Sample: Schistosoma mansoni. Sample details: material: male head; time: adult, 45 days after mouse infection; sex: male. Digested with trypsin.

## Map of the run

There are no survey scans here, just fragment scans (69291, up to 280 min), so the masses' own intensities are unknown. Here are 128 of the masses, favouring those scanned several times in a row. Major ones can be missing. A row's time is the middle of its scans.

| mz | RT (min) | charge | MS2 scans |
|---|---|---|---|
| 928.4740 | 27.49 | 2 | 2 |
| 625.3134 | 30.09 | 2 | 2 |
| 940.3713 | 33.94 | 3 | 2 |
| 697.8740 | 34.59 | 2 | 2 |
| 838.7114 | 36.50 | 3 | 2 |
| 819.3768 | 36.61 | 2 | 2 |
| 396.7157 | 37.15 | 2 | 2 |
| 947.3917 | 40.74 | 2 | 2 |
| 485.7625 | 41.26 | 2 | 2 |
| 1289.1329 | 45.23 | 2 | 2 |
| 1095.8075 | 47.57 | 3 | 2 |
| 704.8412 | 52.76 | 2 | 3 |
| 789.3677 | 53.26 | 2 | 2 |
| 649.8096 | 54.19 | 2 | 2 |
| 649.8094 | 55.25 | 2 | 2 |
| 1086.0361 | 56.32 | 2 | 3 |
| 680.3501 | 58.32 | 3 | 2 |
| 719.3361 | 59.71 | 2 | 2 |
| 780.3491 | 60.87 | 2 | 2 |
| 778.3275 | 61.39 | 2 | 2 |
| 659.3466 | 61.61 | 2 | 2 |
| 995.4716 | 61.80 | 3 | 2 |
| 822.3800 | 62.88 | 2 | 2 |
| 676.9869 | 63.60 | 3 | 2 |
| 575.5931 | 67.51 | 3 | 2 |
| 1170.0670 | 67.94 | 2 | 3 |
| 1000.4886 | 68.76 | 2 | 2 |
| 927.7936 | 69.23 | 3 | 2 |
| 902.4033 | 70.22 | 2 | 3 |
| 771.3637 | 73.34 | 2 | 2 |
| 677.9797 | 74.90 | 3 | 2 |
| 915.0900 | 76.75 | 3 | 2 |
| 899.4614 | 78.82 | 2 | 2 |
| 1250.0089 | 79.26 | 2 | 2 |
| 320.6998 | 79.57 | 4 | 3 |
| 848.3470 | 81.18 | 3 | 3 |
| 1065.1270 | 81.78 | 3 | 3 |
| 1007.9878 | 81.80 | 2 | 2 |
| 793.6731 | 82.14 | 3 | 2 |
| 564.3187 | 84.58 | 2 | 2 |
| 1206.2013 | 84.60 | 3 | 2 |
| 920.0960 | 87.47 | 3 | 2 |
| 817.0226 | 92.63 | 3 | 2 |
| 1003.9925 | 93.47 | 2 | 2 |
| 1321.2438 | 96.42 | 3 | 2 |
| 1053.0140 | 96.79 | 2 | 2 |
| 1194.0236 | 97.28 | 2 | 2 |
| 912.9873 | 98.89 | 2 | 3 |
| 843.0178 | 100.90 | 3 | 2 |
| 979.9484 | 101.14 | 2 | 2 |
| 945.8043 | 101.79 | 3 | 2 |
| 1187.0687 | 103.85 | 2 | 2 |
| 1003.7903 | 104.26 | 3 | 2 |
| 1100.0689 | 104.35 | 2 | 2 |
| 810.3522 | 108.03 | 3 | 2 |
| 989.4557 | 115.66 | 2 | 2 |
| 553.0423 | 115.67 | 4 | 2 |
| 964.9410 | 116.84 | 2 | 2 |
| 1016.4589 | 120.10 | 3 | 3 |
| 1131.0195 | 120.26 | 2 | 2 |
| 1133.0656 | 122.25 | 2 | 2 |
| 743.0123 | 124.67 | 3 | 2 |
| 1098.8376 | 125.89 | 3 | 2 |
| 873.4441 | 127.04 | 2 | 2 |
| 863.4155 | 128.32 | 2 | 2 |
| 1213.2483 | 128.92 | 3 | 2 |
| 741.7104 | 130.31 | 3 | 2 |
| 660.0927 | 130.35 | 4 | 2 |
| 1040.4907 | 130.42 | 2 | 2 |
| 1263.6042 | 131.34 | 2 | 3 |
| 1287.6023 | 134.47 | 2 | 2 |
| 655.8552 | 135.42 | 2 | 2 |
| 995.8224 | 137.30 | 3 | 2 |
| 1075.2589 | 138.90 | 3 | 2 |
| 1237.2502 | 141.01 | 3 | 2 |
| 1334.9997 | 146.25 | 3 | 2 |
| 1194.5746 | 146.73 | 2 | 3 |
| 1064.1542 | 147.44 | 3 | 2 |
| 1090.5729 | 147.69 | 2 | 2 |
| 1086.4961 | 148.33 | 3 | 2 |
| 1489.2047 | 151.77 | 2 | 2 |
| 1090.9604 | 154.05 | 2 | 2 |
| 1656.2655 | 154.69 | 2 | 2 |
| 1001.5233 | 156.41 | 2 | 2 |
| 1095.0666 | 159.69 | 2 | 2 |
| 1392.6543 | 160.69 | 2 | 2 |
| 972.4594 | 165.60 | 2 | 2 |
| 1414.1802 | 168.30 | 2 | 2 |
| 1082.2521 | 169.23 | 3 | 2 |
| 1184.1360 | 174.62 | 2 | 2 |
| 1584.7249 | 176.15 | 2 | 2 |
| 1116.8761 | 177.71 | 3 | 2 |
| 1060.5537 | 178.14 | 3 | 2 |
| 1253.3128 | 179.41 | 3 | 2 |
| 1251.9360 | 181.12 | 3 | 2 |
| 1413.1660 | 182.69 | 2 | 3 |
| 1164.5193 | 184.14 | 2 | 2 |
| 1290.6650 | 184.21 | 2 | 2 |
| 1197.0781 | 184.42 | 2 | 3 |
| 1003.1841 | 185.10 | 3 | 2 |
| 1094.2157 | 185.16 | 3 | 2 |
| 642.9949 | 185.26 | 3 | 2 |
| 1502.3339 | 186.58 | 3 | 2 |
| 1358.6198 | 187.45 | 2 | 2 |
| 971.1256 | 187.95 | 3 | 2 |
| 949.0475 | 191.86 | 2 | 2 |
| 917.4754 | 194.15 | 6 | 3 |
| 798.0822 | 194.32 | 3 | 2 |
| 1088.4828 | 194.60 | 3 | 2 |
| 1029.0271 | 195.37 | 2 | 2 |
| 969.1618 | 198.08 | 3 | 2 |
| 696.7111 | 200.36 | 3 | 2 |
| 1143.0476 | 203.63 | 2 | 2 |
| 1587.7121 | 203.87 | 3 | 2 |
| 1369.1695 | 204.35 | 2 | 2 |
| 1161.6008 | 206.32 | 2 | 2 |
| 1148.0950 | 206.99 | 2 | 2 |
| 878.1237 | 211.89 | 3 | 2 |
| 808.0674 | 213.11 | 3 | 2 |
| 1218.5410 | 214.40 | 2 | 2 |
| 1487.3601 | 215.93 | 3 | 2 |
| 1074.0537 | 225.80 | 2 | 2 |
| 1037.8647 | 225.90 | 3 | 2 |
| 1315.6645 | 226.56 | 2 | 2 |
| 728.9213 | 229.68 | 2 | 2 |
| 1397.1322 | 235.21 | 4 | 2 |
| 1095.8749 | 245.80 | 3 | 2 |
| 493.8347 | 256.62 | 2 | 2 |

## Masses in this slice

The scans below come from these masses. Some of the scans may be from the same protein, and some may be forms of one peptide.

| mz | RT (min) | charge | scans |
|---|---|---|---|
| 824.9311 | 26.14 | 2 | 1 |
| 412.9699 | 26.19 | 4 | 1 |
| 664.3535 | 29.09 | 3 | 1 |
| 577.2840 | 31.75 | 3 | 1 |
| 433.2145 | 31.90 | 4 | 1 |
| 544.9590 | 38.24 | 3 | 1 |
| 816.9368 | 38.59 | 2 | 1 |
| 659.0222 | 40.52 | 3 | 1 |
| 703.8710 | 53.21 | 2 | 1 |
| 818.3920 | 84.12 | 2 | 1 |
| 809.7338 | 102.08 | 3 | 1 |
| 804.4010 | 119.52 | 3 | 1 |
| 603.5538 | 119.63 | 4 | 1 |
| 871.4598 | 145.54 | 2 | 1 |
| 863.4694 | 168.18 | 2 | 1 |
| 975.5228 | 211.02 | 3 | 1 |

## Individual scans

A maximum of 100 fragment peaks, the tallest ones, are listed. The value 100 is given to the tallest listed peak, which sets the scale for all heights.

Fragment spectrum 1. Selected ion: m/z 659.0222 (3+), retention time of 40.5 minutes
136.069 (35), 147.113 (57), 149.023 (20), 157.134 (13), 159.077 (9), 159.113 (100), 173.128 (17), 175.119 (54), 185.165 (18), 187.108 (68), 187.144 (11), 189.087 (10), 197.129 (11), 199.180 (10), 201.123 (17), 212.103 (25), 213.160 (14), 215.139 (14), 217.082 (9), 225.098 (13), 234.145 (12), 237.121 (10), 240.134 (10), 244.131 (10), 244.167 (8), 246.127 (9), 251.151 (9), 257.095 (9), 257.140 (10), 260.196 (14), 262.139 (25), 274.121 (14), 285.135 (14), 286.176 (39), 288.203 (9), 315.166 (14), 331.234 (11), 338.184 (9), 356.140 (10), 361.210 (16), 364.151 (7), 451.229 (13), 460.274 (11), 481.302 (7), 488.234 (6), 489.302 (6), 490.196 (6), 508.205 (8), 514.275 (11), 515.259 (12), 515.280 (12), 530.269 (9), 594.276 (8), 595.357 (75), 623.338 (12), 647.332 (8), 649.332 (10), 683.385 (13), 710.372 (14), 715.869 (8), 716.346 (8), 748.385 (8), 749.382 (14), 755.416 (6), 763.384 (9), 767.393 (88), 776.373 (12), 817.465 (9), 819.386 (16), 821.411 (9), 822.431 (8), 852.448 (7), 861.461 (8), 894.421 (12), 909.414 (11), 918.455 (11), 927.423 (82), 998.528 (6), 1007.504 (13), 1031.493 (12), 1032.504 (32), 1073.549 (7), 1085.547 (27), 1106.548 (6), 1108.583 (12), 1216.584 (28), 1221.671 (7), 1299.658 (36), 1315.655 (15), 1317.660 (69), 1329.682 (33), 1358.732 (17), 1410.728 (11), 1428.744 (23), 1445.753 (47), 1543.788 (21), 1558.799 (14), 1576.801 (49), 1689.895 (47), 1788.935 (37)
Peak annotations: 147.113 (y1), 159.113 (a2), 187.108 (b2), 244.131 (y2-18), 262.139 (y2), 286.176 (b3), 338.184 (SHL internal), 356.140 (MSH internal), 361.210 (y3), 489.302 (y4), 683.385 (y6), 1108.583 (y10), 1221.671 (y11), 1358.732 (y12), 1428.744 (y13-17), 1445.753 (y13), 1558.799 (y14-18), 1576.801 (y14), 1689.895 (y15), 1788.935 (y16)
Shortlist:
- SVVLMSHLGRPDGHKVDK, probability 0.99

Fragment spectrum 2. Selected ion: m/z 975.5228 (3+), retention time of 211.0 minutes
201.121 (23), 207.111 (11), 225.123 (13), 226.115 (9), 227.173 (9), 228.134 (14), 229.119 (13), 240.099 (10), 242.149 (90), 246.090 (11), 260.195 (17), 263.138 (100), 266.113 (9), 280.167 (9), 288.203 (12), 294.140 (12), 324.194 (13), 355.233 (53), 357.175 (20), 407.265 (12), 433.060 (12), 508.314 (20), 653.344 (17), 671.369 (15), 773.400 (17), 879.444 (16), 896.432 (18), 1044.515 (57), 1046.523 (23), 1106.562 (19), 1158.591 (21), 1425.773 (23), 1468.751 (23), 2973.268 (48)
Peak annotations: 225.123 (b2-17), 228.134 (IGG internal), 242.149 (b2), 246.090 (GGM internal), 260.195 (y2), 355.233 (b3), 357.175 (NEL internal), 407.265 (y3), 508.314 (y4), 671.369 (y5), 1044.515 (y10), 1106.562 (y20-17^2)
Shortlist:
- IQLINNM[Oxidation]LDKVNELIIGGGMAYTFLK, probability 0.90

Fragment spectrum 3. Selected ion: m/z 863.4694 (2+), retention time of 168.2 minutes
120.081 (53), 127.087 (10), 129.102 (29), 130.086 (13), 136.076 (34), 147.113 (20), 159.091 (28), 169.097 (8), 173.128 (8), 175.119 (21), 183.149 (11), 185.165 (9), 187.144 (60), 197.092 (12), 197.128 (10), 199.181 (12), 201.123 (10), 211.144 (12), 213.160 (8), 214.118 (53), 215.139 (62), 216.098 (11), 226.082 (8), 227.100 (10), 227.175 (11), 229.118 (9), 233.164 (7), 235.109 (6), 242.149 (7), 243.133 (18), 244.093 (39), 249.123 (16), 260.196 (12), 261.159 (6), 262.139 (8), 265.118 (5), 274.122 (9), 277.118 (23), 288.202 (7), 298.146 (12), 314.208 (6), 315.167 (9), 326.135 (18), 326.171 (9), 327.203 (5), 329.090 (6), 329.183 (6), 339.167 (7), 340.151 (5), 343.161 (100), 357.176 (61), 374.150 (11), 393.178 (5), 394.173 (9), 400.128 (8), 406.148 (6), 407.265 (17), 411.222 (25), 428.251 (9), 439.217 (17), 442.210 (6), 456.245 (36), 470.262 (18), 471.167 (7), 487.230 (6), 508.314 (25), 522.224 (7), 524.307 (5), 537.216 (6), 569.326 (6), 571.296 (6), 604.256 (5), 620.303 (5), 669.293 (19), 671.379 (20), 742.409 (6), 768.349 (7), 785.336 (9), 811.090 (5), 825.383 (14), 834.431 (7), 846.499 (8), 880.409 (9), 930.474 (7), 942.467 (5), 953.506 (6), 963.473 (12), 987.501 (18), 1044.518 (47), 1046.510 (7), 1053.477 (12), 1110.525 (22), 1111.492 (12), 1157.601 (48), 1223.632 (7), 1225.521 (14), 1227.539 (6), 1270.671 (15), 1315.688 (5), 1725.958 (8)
Compared with scan 2, this peptide measures about 1198.62 Da lighter. The peaks in common include that scan's y2, y3, y4, y5 and y10.
Peak annotations: 120.081 (F immonium), 129.102 (y1-18), 130.086 (y1-17), 136.076 (Y immonium), 147.113 (y1), 197.092 (b2-17), 214.118 (b2), 260.196 (y2), 315.167 (a3), 326.135 (b3-17), 339.167 (NEL-18 internal), 343.161 (b3), 357.176 (NEL internal), 407.265 (y3), 428.251 (a4), 439.217 (b4-17), 456.245 (b4), 470.262 (NELI internal), 508.314 (y4), 569.326 (b5), 671.379 (y5), 742.409 (y6), 930.474 (y8), 987.501 (y9), 1044.518 (y10), 1157.601 (y11)
Shortlist:
- VNELIIGGGMAYTFLK, probability 0.99

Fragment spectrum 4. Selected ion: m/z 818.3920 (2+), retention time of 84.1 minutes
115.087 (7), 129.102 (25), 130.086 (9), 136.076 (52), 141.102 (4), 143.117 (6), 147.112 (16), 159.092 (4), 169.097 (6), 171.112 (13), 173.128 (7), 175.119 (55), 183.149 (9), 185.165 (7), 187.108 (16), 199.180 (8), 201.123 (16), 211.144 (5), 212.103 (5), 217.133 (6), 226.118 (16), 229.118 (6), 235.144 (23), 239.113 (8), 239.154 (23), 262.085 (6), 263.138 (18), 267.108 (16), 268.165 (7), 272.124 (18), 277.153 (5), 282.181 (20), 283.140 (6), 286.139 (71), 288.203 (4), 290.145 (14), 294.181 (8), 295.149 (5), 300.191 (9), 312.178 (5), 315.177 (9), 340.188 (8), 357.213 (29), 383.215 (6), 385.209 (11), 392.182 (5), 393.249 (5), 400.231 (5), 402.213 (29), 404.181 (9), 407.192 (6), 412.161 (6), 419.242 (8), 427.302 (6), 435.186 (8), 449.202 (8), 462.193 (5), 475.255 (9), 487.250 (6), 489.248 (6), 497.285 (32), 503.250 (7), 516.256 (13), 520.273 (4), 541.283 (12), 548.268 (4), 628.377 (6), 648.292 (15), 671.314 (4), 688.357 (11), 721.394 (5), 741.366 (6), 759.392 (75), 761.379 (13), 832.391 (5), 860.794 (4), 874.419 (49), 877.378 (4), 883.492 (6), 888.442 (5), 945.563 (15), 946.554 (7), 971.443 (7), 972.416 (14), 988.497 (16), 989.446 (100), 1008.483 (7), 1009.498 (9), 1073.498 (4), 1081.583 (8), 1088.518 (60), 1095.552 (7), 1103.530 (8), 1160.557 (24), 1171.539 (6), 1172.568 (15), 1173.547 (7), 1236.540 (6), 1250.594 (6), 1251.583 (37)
Peak annotations: 136.076 (Y immonium), 143.117 (a2), 171.112 (b2), 175.119 (y1), 235.144 (VY-28 internal), 263.138 (VY internal), 272.124 (GDV internal), 286.139 (b3), 295.149 (y2-17), 312.178 (y2), 357.213 (a4), 383.215 (y3), 385.209 (b4), 435.186 (GDVY internal), 520.273 (a5), 541.283 (y5), 548.268 (b5), 688.357 (y6), 759.392 (y7), 874.419 (y8), 971.443 (y9-18), 972.416 (y9-17), 989.446 (y9), 1088.518 (y10), 1236.540 (b12-17), 1251.583 (y11)
Shortlist:
- LGDVYVN[Deamidated]DAFGTAHR, probability 0.99

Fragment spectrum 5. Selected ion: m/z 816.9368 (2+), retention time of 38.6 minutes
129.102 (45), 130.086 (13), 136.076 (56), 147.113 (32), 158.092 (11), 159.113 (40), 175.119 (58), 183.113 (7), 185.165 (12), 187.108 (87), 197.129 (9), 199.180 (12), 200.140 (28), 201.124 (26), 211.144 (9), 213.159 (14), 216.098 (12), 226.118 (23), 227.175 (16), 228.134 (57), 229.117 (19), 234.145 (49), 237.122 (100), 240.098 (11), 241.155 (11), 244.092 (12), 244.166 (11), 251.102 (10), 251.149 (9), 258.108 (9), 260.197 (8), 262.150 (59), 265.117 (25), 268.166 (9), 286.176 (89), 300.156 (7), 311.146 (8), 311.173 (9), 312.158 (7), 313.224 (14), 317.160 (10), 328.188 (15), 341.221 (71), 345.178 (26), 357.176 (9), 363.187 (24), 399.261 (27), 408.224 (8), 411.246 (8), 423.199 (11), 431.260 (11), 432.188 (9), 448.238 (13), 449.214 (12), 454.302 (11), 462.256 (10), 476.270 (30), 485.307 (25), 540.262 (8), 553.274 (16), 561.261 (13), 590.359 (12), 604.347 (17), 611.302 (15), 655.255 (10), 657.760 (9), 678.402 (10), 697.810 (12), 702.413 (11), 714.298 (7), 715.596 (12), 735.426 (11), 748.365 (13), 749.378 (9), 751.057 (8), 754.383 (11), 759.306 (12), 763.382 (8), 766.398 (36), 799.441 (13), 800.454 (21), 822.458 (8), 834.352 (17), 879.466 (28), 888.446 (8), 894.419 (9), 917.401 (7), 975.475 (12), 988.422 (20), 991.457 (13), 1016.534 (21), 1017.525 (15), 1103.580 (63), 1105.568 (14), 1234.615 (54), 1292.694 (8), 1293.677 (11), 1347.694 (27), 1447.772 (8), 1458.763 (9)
Against scan 1, the neutral mass is about 342.19 Da lighter. Shared peaks include scan 1's b2, b3 and y1. Shifted by that mass: scan 1's y10 to 766.398 (y7 here), y12 to 1016.534 (y9 here), y13 to 1103.580 (y10 here), y14 to 1234.615 (y11 here), y15 to 1347.694 (y12 here).
Peak annotations: 129.102 (y1-18), 130.086 (y1-17), 147.113 (y1), 159.113 (a2), 187.108 (b2), 268.166 (b3-18), 286.176 (b3), 399.261 (b4), 553.274 (y5), 749.378 (y7-17), 754.383 (b7), 766.398 (y7), 1016.534 (y9), 1103.580 (y10), 1234.615 (y11), 1292.694 (b12), 1347.694 (y12)
Shortlist:
- SVVLMSHLGRPDGHK, probability 0.99

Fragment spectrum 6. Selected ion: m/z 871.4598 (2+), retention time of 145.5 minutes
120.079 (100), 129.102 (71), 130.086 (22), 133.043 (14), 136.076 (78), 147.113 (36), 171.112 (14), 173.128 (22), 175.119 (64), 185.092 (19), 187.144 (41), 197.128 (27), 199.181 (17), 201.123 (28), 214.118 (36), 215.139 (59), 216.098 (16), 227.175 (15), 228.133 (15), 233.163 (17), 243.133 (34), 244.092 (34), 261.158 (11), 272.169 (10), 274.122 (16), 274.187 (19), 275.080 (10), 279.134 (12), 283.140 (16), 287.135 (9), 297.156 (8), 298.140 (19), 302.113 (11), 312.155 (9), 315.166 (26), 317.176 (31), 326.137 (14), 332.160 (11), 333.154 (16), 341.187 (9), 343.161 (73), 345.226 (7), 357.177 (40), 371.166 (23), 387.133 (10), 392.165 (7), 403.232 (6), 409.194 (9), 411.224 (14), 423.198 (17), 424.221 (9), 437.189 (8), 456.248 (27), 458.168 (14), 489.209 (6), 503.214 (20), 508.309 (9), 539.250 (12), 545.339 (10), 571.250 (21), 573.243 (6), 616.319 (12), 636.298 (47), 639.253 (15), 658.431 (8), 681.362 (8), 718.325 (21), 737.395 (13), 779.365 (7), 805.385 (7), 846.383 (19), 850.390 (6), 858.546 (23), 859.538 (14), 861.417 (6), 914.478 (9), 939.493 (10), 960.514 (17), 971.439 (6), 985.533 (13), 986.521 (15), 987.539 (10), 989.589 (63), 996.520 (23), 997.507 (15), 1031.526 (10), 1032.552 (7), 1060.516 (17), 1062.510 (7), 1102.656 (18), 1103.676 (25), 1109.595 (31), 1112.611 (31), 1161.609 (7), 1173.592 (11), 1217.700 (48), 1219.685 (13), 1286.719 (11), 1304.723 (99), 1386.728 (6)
Peak annotations: 175.119 (y1), 345.226 (y3), 409.194 (a4), 437.189 (b4), 545.339 (y5), 639.253 (b6), 658.431 (y6), 858.546 (y8), 989.589 (y9), 1102.656 (y10), 1217.700 (y11), 1286.719 (y12-18), 1304.723 (y12)
Shortlist:
- NANHSDIMSLLTVVAR via the M+1 peak, probability 0.90

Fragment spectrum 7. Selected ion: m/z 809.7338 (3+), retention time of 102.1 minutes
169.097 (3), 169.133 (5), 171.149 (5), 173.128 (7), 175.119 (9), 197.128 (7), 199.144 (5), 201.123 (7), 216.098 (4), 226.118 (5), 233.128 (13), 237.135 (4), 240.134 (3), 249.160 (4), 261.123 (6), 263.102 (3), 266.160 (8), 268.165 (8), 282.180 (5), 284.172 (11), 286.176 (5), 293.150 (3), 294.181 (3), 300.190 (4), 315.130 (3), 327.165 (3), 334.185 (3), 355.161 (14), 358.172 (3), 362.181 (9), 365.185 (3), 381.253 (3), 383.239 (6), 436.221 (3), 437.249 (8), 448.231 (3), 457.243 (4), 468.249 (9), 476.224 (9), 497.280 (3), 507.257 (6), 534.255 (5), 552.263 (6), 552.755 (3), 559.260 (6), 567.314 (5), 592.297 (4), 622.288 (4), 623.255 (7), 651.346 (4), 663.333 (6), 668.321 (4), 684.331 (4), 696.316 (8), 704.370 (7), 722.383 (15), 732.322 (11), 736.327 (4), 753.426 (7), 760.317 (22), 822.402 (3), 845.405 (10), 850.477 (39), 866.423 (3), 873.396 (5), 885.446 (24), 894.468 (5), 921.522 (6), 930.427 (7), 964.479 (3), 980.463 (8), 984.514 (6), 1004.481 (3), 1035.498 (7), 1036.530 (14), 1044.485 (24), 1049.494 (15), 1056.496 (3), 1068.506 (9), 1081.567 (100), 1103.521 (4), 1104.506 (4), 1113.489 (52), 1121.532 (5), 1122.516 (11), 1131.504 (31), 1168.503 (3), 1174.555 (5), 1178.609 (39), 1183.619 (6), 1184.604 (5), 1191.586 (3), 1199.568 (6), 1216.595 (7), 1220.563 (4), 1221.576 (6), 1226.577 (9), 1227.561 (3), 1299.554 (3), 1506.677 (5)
Peak annotations: 197.128 (a2), 226.118 (APG internal), 266.160 (y2-18), 284.172 (y2), 334.185 (a3), 355.161 (PGAE internal), 362.181 (b3), 383.239 (y3), 448.231 (a4), 476.224 (b4), 559.260 (b5-64), 567.314 (PGAEIV internal), 592.297 (y11^2), 623.255 (b5), 696.316 (b6-64), 732.322 (a6), 753.426 (y7), 760.317 (b6), 845.405 (a7), 850.477 (y8), 866.423 (b8-64), 873.396 (b7), 894.468 (y17-17^2), 921.522 (y9), 930.427 (b8), 980.463 (b9-64), 1036.530 (y10), 1044.485 (b9), 1113.489 (b10-18), 1131.504 (b10), 1183.619 (y11), 1226.577 (b11-18), 1227.561 (b11-17), 1506.677 (b13)
Shortlist:
- [Gln->pyro-Glu]-QIHNM[Oxidation]HIGNSLFDAPGAEIVHK, probability 0.99

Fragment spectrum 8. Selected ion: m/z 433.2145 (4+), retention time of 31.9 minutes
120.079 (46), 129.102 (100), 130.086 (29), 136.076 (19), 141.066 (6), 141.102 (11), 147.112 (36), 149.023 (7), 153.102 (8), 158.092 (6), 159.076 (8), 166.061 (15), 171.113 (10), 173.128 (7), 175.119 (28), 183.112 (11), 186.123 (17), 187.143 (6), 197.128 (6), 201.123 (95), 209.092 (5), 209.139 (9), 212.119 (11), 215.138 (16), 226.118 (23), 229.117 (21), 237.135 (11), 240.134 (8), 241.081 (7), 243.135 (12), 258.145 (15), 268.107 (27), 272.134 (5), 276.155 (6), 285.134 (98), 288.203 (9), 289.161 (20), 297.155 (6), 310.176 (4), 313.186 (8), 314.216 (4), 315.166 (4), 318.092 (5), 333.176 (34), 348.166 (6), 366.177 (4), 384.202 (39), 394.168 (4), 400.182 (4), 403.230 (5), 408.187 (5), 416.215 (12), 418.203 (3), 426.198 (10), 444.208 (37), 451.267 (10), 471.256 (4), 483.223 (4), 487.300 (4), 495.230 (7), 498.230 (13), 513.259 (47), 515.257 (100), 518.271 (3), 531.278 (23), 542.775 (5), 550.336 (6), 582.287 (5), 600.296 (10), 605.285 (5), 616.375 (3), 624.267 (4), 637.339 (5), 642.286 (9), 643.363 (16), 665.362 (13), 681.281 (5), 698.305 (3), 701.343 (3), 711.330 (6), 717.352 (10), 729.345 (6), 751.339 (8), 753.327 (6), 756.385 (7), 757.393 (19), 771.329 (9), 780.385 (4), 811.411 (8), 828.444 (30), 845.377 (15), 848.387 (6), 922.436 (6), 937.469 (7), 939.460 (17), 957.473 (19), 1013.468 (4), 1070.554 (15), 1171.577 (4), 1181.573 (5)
Peak annotations: 120.079 (F immonium), 129.102 (y1-18), 130.086 (y1-17), 147.112 (y1), 258.145 (y2-18), 276.155 (y2), 285.134 (b2), 315.166 (y3-18), 333.176 (y3), 348.166 (HVE-18 internal), 366.177 (HVE internal), 384.202 (b3), 416.215 (y4-18), 444.208 (EEGK internal), 471.256 (y10-18^2), 495.230 (b4-18), 498.230 (b9-18^2), 531.278 (y5), 642.286 (b5), 756.385 (y8-18), 771.329 (b6), 1013.468 (b9), 1070.554 (y11-18)
Shortlist:
- FHVEEEGKGVSPTGEK, probability 0.99
Another precursor seems to contribute: DLLEANKPENR, 3+, precursor 433.56. Ions: 175.119 (y1), 229.117 (b2), 289.161 (y2), 418.203 (y3), 515.257 (y4), 757.393 (y6), 957.473 (y8)

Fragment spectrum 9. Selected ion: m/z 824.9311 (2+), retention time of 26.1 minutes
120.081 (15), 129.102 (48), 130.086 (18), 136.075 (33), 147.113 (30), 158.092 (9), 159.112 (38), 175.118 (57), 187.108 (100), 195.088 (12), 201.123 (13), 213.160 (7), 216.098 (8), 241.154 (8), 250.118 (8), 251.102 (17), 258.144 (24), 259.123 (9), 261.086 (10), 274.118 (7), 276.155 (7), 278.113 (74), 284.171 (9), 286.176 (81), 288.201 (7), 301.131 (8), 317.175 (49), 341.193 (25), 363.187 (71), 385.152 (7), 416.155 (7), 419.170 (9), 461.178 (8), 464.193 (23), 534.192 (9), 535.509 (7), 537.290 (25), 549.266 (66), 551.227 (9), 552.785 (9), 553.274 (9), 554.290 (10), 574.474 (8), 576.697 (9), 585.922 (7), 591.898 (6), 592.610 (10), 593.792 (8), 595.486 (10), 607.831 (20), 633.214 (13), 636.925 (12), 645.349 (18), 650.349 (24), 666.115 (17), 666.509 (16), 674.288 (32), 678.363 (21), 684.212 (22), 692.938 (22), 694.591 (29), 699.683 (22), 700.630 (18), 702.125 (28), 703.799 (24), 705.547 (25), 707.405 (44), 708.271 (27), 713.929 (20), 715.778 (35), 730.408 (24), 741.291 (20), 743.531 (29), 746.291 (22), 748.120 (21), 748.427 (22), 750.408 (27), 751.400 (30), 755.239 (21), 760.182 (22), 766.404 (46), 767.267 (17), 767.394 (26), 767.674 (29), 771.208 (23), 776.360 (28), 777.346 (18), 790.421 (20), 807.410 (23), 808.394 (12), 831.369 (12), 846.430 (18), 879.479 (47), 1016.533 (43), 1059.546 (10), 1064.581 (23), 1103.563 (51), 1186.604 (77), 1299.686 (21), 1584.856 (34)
Relative to scan 5, the neutral mass is about 15.99 Da heavier. The peaks in common include scan 5's b2, b3, y1, y5, y7, y9 and y10.
Peak annotations: 129.102 (y1-18), 130.086 (y1-17), 147.113 (y1), 159.112 (a2), 187.108 (b2), 284.171 (y2), 286.176 (b3), 341.193 (y3), 553.274 (y5), 766.404 (y7), 879.479 (y8), 1016.533 (y9), 1103.563 (y10), 1186.604 (y11-64), 1299.686 (y12-64)
Shortlist:
- SVVLM[Oxidation]SHLGRPDGHK, probability 0.99

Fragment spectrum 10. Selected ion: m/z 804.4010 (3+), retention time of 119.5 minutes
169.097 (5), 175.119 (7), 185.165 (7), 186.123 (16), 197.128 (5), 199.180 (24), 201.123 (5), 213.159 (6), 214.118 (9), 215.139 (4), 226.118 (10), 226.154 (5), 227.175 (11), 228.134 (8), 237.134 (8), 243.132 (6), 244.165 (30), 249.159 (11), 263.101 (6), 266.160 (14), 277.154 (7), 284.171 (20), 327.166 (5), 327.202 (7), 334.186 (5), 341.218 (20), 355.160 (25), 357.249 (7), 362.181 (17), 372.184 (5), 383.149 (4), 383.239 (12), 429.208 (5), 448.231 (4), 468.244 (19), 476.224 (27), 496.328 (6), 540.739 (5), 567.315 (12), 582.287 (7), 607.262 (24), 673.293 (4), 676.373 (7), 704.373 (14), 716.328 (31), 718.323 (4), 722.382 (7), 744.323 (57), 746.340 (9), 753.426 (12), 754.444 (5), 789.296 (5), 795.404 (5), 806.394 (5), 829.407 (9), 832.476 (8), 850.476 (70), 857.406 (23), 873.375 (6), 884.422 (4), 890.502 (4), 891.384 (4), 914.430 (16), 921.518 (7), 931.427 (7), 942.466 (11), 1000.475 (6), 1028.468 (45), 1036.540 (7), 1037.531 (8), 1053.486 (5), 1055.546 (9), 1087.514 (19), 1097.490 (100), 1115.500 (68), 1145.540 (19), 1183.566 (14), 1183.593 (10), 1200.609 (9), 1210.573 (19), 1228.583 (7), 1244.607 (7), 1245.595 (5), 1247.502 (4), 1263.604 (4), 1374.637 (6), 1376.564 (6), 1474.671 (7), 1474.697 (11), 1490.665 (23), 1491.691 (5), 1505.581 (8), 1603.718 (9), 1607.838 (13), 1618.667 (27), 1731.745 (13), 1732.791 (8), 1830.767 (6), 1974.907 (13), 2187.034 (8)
Against scan 7, this peptide measures about 16.00 Da lighter. Recurring here: scan 7's b4, y2, y3, y7, y8, y9, y10 and y11. Shifted by that mass: that scan's b5 to 607.262, b6 to 744.323, b7 to 857.406, b8 to 914.430, b9 to 1028.468.
Peak annotations: 169.097 (AP internal), 185.165 (IV-28 internal), 197.128 (a2), 201.123 (SL internal), 213.159 (IV internal), 215.139 (EI-28 internal), 226.118 (APG internal), 237.134 (VH internal), 243.132 (EI internal), 263.101 (FD internal), 266.160 (y2-18), 284.171 (y2), 334.186 (a3), 355.160 (PGAE internal), 362.181 (b3), 372.184 (IGNS internal), 383.149 (HNM internal), 383.239 (y3), 429.208 (b7^2), 448.231 (a4), 468.244 (PGAEI internal), 476.224 (b4), 496.328 (y4), 567.315 (PGAEIV internal), 607.262 (b5), 716.328 (a6), 744.323 (b6), 753.426 (y7), 829.407 (a7), 832.476 (y8-18), 850.476 (y8), 857.406 (b7), 914.430 (b8), 921.518 (y9), 1000.475 (a9), 1028.468 (b9), 1036.540 (y10), 1087.514 (a10), 1097.490 (b10-18), 1115.500 (b10), 1183.593 (y11), 1210.573 (b11-18), 1228.583 (b11), 1490.665 (b13)
Shortlist:
- [Gln->pyro-Glu]-QIHNMHIGNSLFDAPGAEIVHK, probability 0.99

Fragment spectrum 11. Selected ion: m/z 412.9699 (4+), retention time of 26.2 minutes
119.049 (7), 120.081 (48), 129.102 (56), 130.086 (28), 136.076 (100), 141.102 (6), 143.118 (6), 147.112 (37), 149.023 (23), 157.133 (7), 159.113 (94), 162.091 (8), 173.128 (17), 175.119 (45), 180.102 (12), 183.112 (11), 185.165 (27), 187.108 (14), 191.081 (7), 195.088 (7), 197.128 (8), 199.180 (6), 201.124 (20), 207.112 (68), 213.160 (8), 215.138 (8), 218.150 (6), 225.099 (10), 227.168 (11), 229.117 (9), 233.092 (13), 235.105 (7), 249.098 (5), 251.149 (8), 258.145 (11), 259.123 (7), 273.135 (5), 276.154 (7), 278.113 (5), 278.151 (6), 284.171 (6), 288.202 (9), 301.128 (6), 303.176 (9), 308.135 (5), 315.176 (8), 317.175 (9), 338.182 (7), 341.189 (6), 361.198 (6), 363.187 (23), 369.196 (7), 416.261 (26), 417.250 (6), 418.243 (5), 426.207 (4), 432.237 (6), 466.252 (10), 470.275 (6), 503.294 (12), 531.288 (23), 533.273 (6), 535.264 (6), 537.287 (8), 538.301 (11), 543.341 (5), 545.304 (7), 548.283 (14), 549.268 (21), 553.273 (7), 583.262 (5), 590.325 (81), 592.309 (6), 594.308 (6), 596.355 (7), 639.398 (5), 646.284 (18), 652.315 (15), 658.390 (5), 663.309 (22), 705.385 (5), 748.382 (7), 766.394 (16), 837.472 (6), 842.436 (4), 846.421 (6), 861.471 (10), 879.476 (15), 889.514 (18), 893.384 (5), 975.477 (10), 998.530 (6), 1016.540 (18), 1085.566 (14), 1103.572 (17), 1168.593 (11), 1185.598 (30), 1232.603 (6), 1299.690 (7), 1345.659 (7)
Same neutral mass as scan 9, at another charge and at about the same time. Recurring here: that scan's y1, y2, y3, y5, y7, y8, y9 and y10.
Peak annotations: 129.102 (y1-18), 130.086 (y1-17), 147.112 (y1), 159.113 (a2), 187.108 (b2), 284.171 (y2), 338.182 (SHL internal), 341.189 (y3), 426.207 (GRPD internal), 535.264 (y5-18), 553.273 (y5), 748.382 (y7-18), 766.394 (y7), 861.471 (y8-18), 879.476 (y8), 998.530 (y9-18), 1016.540 (y9), 1085.566 (y10-18), 1103.572 (y10), 1232.603 (y11-18), 1299.690 (y12-64), 1345.659 (y12-18)
Shortlist:
- SVVLM[Oxidation]SHLGRPDGHK, probability 0.99

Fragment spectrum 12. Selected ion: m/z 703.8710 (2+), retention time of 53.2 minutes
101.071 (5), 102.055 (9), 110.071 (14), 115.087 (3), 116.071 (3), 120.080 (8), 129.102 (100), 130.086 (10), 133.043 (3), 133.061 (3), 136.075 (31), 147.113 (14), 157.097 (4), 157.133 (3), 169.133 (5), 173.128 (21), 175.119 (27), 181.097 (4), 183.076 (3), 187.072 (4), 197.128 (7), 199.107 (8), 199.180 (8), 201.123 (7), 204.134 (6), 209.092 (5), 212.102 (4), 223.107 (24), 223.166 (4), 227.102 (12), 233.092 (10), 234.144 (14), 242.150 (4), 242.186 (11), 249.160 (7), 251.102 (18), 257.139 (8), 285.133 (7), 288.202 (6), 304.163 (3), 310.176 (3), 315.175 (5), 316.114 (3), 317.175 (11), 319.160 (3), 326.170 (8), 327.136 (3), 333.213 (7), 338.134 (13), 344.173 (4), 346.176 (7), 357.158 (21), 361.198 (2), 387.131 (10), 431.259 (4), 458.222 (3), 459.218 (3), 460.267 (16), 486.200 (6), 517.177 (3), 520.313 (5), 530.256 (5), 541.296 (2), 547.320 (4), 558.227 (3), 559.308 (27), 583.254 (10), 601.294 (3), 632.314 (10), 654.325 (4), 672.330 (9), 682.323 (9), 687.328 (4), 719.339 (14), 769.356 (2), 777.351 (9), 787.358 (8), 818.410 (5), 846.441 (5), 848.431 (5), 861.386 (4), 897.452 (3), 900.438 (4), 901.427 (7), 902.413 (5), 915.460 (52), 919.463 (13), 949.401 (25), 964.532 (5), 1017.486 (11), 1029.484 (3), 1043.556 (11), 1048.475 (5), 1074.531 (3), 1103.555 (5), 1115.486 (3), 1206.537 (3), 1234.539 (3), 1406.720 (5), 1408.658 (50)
Peak annotations: 102.055 (E immonium), 129.102 (y1-18), 130.086 (y1-17), 133.043 (C(cam) immonium), 136.075 (Y immonium), 147.113 (y1), 223.107 (a2), 233.092 (b2-18), 234.144 (y2), 251.102 (b2), 326.170 (PEV internal), 333.213 (y3), 346.176 (b3-18), 357.158 (PVC[Carbamidomethyl] internal), 387.131 (C[Carbamidomethyl]PE internal), 486.200 (VC[Carbamidomethyl]PE internal), 541.296 (y5-18), 559.308 (y5), 583.254 (PVC[Carbamidomethyl]PE internal), 682.323 (PVC[Carbamidomethyl]PEV internal), 719.339 (y6), 818.410 (y7), 848.431 (b7), 897.452 (y8-18), 915.460 (y8), 1043.556 (y9), 1074.531 (b9)
Shortlist:
- YSLKPVC[Carbamidomethyl]PEVSK, probability 0.99
Another precursor seems to contribute: SYEEIDAAPEER, 2+, precursor 704.81. Ions: 175.119 (y1), 304.163 (y2), 530.256 (y4), 601.294 (y5), 672.330 (y6), 787.358 (y7), 900.438 (y8), 1029.484 (y9)

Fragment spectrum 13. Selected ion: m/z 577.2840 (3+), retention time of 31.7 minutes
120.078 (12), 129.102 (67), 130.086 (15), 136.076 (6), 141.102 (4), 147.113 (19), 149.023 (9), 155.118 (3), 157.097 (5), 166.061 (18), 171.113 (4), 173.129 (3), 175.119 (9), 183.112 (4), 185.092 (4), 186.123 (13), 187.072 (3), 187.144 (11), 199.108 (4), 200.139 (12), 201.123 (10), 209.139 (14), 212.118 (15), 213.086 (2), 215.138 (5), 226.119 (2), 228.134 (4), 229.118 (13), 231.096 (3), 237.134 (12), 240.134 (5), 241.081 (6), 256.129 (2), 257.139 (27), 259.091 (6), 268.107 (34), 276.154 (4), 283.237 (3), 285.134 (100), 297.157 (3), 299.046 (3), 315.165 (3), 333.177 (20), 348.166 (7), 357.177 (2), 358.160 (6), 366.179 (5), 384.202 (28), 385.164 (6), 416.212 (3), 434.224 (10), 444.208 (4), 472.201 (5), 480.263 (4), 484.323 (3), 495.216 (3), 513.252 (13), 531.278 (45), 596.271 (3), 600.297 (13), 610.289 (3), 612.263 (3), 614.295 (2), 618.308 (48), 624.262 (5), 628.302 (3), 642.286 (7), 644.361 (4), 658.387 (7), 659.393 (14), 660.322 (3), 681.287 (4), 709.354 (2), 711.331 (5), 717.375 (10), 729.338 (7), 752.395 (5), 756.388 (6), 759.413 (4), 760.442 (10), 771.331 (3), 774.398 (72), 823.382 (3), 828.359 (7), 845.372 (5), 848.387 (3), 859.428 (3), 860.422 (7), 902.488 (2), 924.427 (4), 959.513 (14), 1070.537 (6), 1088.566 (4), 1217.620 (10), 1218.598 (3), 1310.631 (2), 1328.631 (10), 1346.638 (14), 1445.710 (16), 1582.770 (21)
Same neutral mass as scan 8, at another charge and at about the same time. Recurring here: that scan's b2, b3, b5, b6, y1, y2, y3 and y5.
Peak annotations: 129.102 (y1-18), 130.086 (y1-17), 147.113 (y1), 157.097 (GV internal), 171.113 (PT-28 internal), 185.092 (SP internal), 186.123 (GK internal), 187.072 (EG internal), 199.108 (PT internal), 201.123 (VE-28 internal), 209.139 (HV-28 internal), 229.118 (VE internal), 231.096 (EE-28 internal), 237.134 (HV internal), 241.081 (EE-18 internal), 256.129 (PTG internal), 257.139 (a2), 259.091 (EE internal), 276.154 (y2), 285.134 (b2), 315.165 (y3-18), 333.177 (y3), 348.166 (HVE-18 internal), 358.160 (VEE internal), 366.179 (HVE internal), 384.202 (b3), 416.212 (y4-18), 434.224 (y4), 444.208 (EEGK internal), 480.263 (y10^2), 495.216 (HVEE internal), 513.252 (b4), 531.278 (y5), 600.297 (b11^2), 614.295 (a5), 618.308 (y6), 642.286 (b5), 717.375 (y7), 756.388 (y8-18), 771.331 (b6), 774.398 (y8), 828.359 (b7), 902.488 (y9), 959.513 (y10), 1070.537 (y11-18), 1088.566 (y11), 1328.631 (y13-18), 1346.638 (y13), 1445.710 (y14), 1582.770 (y15)
Shortlist:
- FHVEEEGKGVSPTGEK, probability 0.99

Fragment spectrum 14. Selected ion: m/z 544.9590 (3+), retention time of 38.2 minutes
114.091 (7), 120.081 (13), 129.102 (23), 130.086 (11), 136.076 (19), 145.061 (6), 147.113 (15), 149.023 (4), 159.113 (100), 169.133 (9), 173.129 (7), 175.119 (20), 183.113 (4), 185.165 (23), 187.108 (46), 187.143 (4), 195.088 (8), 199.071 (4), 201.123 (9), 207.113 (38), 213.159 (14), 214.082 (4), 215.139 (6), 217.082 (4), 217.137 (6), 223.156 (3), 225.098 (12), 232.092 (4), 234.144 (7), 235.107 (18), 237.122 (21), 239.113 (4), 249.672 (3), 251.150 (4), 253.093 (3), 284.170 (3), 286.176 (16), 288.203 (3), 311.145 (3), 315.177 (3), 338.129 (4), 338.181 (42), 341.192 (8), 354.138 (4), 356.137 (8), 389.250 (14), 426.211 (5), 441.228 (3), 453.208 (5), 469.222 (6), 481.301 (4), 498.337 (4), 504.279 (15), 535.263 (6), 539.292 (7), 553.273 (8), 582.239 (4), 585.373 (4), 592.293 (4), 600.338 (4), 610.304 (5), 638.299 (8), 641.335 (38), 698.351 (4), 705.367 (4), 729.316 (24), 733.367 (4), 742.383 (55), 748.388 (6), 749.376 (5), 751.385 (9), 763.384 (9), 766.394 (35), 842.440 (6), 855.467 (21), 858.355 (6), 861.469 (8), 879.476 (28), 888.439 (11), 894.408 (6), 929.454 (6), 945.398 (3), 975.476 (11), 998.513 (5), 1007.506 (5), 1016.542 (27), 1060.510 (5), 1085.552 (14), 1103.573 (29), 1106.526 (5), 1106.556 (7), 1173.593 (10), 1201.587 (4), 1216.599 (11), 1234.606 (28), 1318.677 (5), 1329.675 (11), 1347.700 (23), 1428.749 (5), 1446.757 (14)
The same neutral mass as scan 5, in a different charge state and at about the same time. Recurring here: scan 5's b3, y1, y5, y7, y9, y10, y11 and y12.
Peak annotations: 129.102 (y1-18), 130.086 (y1-17), 147.113 (y1), 159.113 (a2), 187.108 (b2), 284.170 (y2), 286.176 (b3), 338.129 (MSH-18 internal), 338.181 (SHL internal), 341.192 (y3), 356.137 (MSH internal), 426.211 (GRPD internal), 469.222 (LMSH internal), 535.263 (y5-18), 539.292 (prec-17^3), 553.273 (y5), 748.388 (y7-18), 749.376 (y7-17), 766.394 (y7), 861.469 (y8-18), 879.476 (y8), 998.513 (y9-18), 1016.542 (y9), 1085.552 (y10-18), 1103.573 (y10), 1216.599 (y11-18), 1234.606 (y11), 1329.675 (y12-18), 1347.700 (y12), 1428.749 (y13-18), 1446.757 (y13)
Shortlist:
- SVVLMSHLGRPDGHK, probability 0.99
Another precursor seems to contribute: SFITHDTIR, 2+, precursor 545.29. Ions: 175.119 (y1), 235.107 (b2), 288.203 (y2), 389.250 (y3), 504.279 (y4), 641.335 (y5), 742.383 (y6), 855.467 (y7)

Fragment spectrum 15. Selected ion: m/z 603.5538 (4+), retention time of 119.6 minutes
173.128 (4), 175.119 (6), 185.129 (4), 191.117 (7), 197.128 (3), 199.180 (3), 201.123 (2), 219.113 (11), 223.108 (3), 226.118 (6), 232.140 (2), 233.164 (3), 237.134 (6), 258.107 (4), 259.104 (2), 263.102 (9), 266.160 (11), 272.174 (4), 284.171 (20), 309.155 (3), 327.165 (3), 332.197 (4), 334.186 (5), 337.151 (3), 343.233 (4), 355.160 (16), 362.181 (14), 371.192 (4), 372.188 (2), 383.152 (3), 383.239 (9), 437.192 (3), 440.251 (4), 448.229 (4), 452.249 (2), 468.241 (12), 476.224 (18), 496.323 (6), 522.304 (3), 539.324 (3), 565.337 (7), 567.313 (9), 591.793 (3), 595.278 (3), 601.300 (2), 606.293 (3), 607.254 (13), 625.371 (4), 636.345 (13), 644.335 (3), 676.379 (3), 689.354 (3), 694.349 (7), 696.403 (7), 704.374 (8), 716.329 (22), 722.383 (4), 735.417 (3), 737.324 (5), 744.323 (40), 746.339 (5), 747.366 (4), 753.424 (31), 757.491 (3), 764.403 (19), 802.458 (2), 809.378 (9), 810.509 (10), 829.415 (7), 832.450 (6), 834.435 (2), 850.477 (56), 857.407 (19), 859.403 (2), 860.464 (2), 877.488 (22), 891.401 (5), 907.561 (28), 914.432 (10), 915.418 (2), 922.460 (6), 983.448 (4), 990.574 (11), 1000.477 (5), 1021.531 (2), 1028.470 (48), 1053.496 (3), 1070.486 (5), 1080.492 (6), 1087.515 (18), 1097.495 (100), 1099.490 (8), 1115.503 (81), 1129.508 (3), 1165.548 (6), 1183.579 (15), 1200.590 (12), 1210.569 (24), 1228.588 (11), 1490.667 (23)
The same neutral mass as scan 10, in a different charge state and at about the same time. The peaks in common include that scan's b9, b10, b11, y2, y3, y4, y7 and y8.
Peak annotations: 173.128 (SL-28 internal), 197.128 (a2), 201.123 (SL internal), 226.118 (APG internal), 237.134 (VH internal), 258.107 (GAE internal), 259.104 (GNS internal), 263.102 (FD internal), 266.160 (y2-18), 284.171 (y2), 334.186 (a3), 355.160 (PGAE internal), 362.181 (b3), 371.192 (GAEI internal), 372.188 (IGNS internal), 383.152 (HNM internal), 383.239 (y3), 448.229 (a4), 468.241 (PGAEI internal), 476.224 (b4), 496.323 (y4), 567.313 (PGAEIV internal), 625.371 (y5), 696.403 (y6), 716.329 (a6), 735.417 (y7-18), 737.324 (b13-17^2), 744.323 (b6), 753.424 (y7), 829.415 (a7), 834.435 (y16^2), 850.477 (y8), 857.407 (b7), 914.432 (b8), 1000.477 (a9), 1028.470 (b9), 1087.515 (a10), 1097.495 (b10-18), 1115.503 (b10), 1200.590 (a11), 1210.569 (b11-18), 1228.588 (b11)
Shortlist:
- [Gln->pyro-Glu]-QIHNMHIGNSLFDAPGAEIVHK, probability 0.99

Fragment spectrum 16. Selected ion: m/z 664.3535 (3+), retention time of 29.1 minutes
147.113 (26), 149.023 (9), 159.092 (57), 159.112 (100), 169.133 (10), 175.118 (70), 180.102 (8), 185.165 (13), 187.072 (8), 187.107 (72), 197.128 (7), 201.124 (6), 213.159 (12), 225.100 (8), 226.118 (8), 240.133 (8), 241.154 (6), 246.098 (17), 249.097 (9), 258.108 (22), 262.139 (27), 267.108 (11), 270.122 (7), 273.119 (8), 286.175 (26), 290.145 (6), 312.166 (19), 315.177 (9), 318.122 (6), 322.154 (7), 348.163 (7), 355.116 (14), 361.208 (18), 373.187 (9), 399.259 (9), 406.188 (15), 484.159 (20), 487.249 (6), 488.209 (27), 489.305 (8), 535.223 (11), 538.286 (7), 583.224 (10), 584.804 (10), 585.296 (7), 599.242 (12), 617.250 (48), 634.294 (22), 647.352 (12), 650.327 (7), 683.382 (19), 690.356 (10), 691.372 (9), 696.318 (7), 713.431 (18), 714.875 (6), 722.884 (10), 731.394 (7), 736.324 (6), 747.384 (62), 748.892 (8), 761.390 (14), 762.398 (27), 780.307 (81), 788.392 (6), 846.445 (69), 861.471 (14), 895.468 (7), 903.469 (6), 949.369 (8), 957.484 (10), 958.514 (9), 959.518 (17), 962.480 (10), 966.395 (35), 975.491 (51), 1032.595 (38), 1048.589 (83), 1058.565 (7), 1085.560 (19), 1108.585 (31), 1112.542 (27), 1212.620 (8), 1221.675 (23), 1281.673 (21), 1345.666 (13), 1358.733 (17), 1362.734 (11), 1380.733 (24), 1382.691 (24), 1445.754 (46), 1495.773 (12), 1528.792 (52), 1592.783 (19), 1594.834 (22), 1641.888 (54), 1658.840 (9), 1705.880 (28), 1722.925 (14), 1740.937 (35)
Relative to scan 1, the neutral mass is about 15.99 Da heavier. Shared peaks include that scan's y2, y3, y4, y6, y10, y11, y12 and y13. Shifted by that mass: scan 1's y14 to 1592.783, y15 to 1705.880.
Peak annotations: 147.113 (y1), 159.112 (a2), 187.107 (b2), 262.139 (y2), 286.175 (b3), 361.208 (y3), 399.259 (b4), 489.305 (y4), 683.382 (y6), 714.875 (y13-17^2), 788.392 (y14-17^2), 895.468 (y8), 1032.595 (b10-64), 1108.585 (y10), 1221.675 (y11), 1358.733 (y12), 1445.754 (y13), 1528.792 (y14-64), 1592.783 (y14), 1641.888 (y15-64), 1705.880 (y15)
Shortlist:
- SVVLM[Oxidation]SHLGRPDGHKVDK, probability 0.99

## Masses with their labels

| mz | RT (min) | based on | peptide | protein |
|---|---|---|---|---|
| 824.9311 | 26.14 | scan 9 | SVVLM[Oxidation]SHLGRPDGHK | PGK |
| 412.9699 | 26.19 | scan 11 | SVVLM[Oxidation]SHLGRPDGHK | PGK |
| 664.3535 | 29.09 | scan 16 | SVVLM[Oxidation]SHLGRPDGHKVDK | PGK |
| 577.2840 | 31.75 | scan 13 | FHVEEEGKGVSPTGEK | PGK |
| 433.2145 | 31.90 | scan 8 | FHVEEEGKGVSPTGEK | PGK |
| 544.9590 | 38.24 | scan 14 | SVVLMSHLGRPDGHK | PGK |
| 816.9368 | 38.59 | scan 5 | SVVLMSHLGRPDGHK | PGK |
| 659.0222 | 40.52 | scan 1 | SVVLMSHLGRPDGHKVDK | PGK |
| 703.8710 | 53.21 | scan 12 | YSLKPVC[Carbamidomethyl]PEVSK | PGK |
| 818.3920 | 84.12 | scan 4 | LGDVYVN[Deamidated]DAFGTAHR | PGK |
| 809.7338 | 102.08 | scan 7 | [Gln->pyro-Glu]-QIHNM[Oxidation]HIGNSLFDAPGAEIVHK | PGK |
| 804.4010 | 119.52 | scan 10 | [Gln->pyro-Glu]-QIHNMHIGNSLFDAPGAEIVHK | PGK |
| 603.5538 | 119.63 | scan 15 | [Gln->pyro-Glu]-QIHNMHIGNSLFDAPGAEIVHK | PGK |
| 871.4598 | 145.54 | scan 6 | NANHSDIMSLLTVVAR via the M+1 peak | Caspase-3 (C4Q500) |
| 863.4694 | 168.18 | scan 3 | VNELIIGGGMAYTFLK | PGK |
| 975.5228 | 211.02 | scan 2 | IQLINNM[Oxidation]LDKVNELIIGGGMAYTFLK | PGK |

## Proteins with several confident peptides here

- Scans 1, 2, 3, 4, 5, 7, 8, 9, 10, 11, 12, 13, 14, 15 and 16: 8 peptides of Phosphoglycerate kinase (PGK, P41759). These scans cover residues 56-85, 122-137, 155-169 and 219-266 of its 416 residues.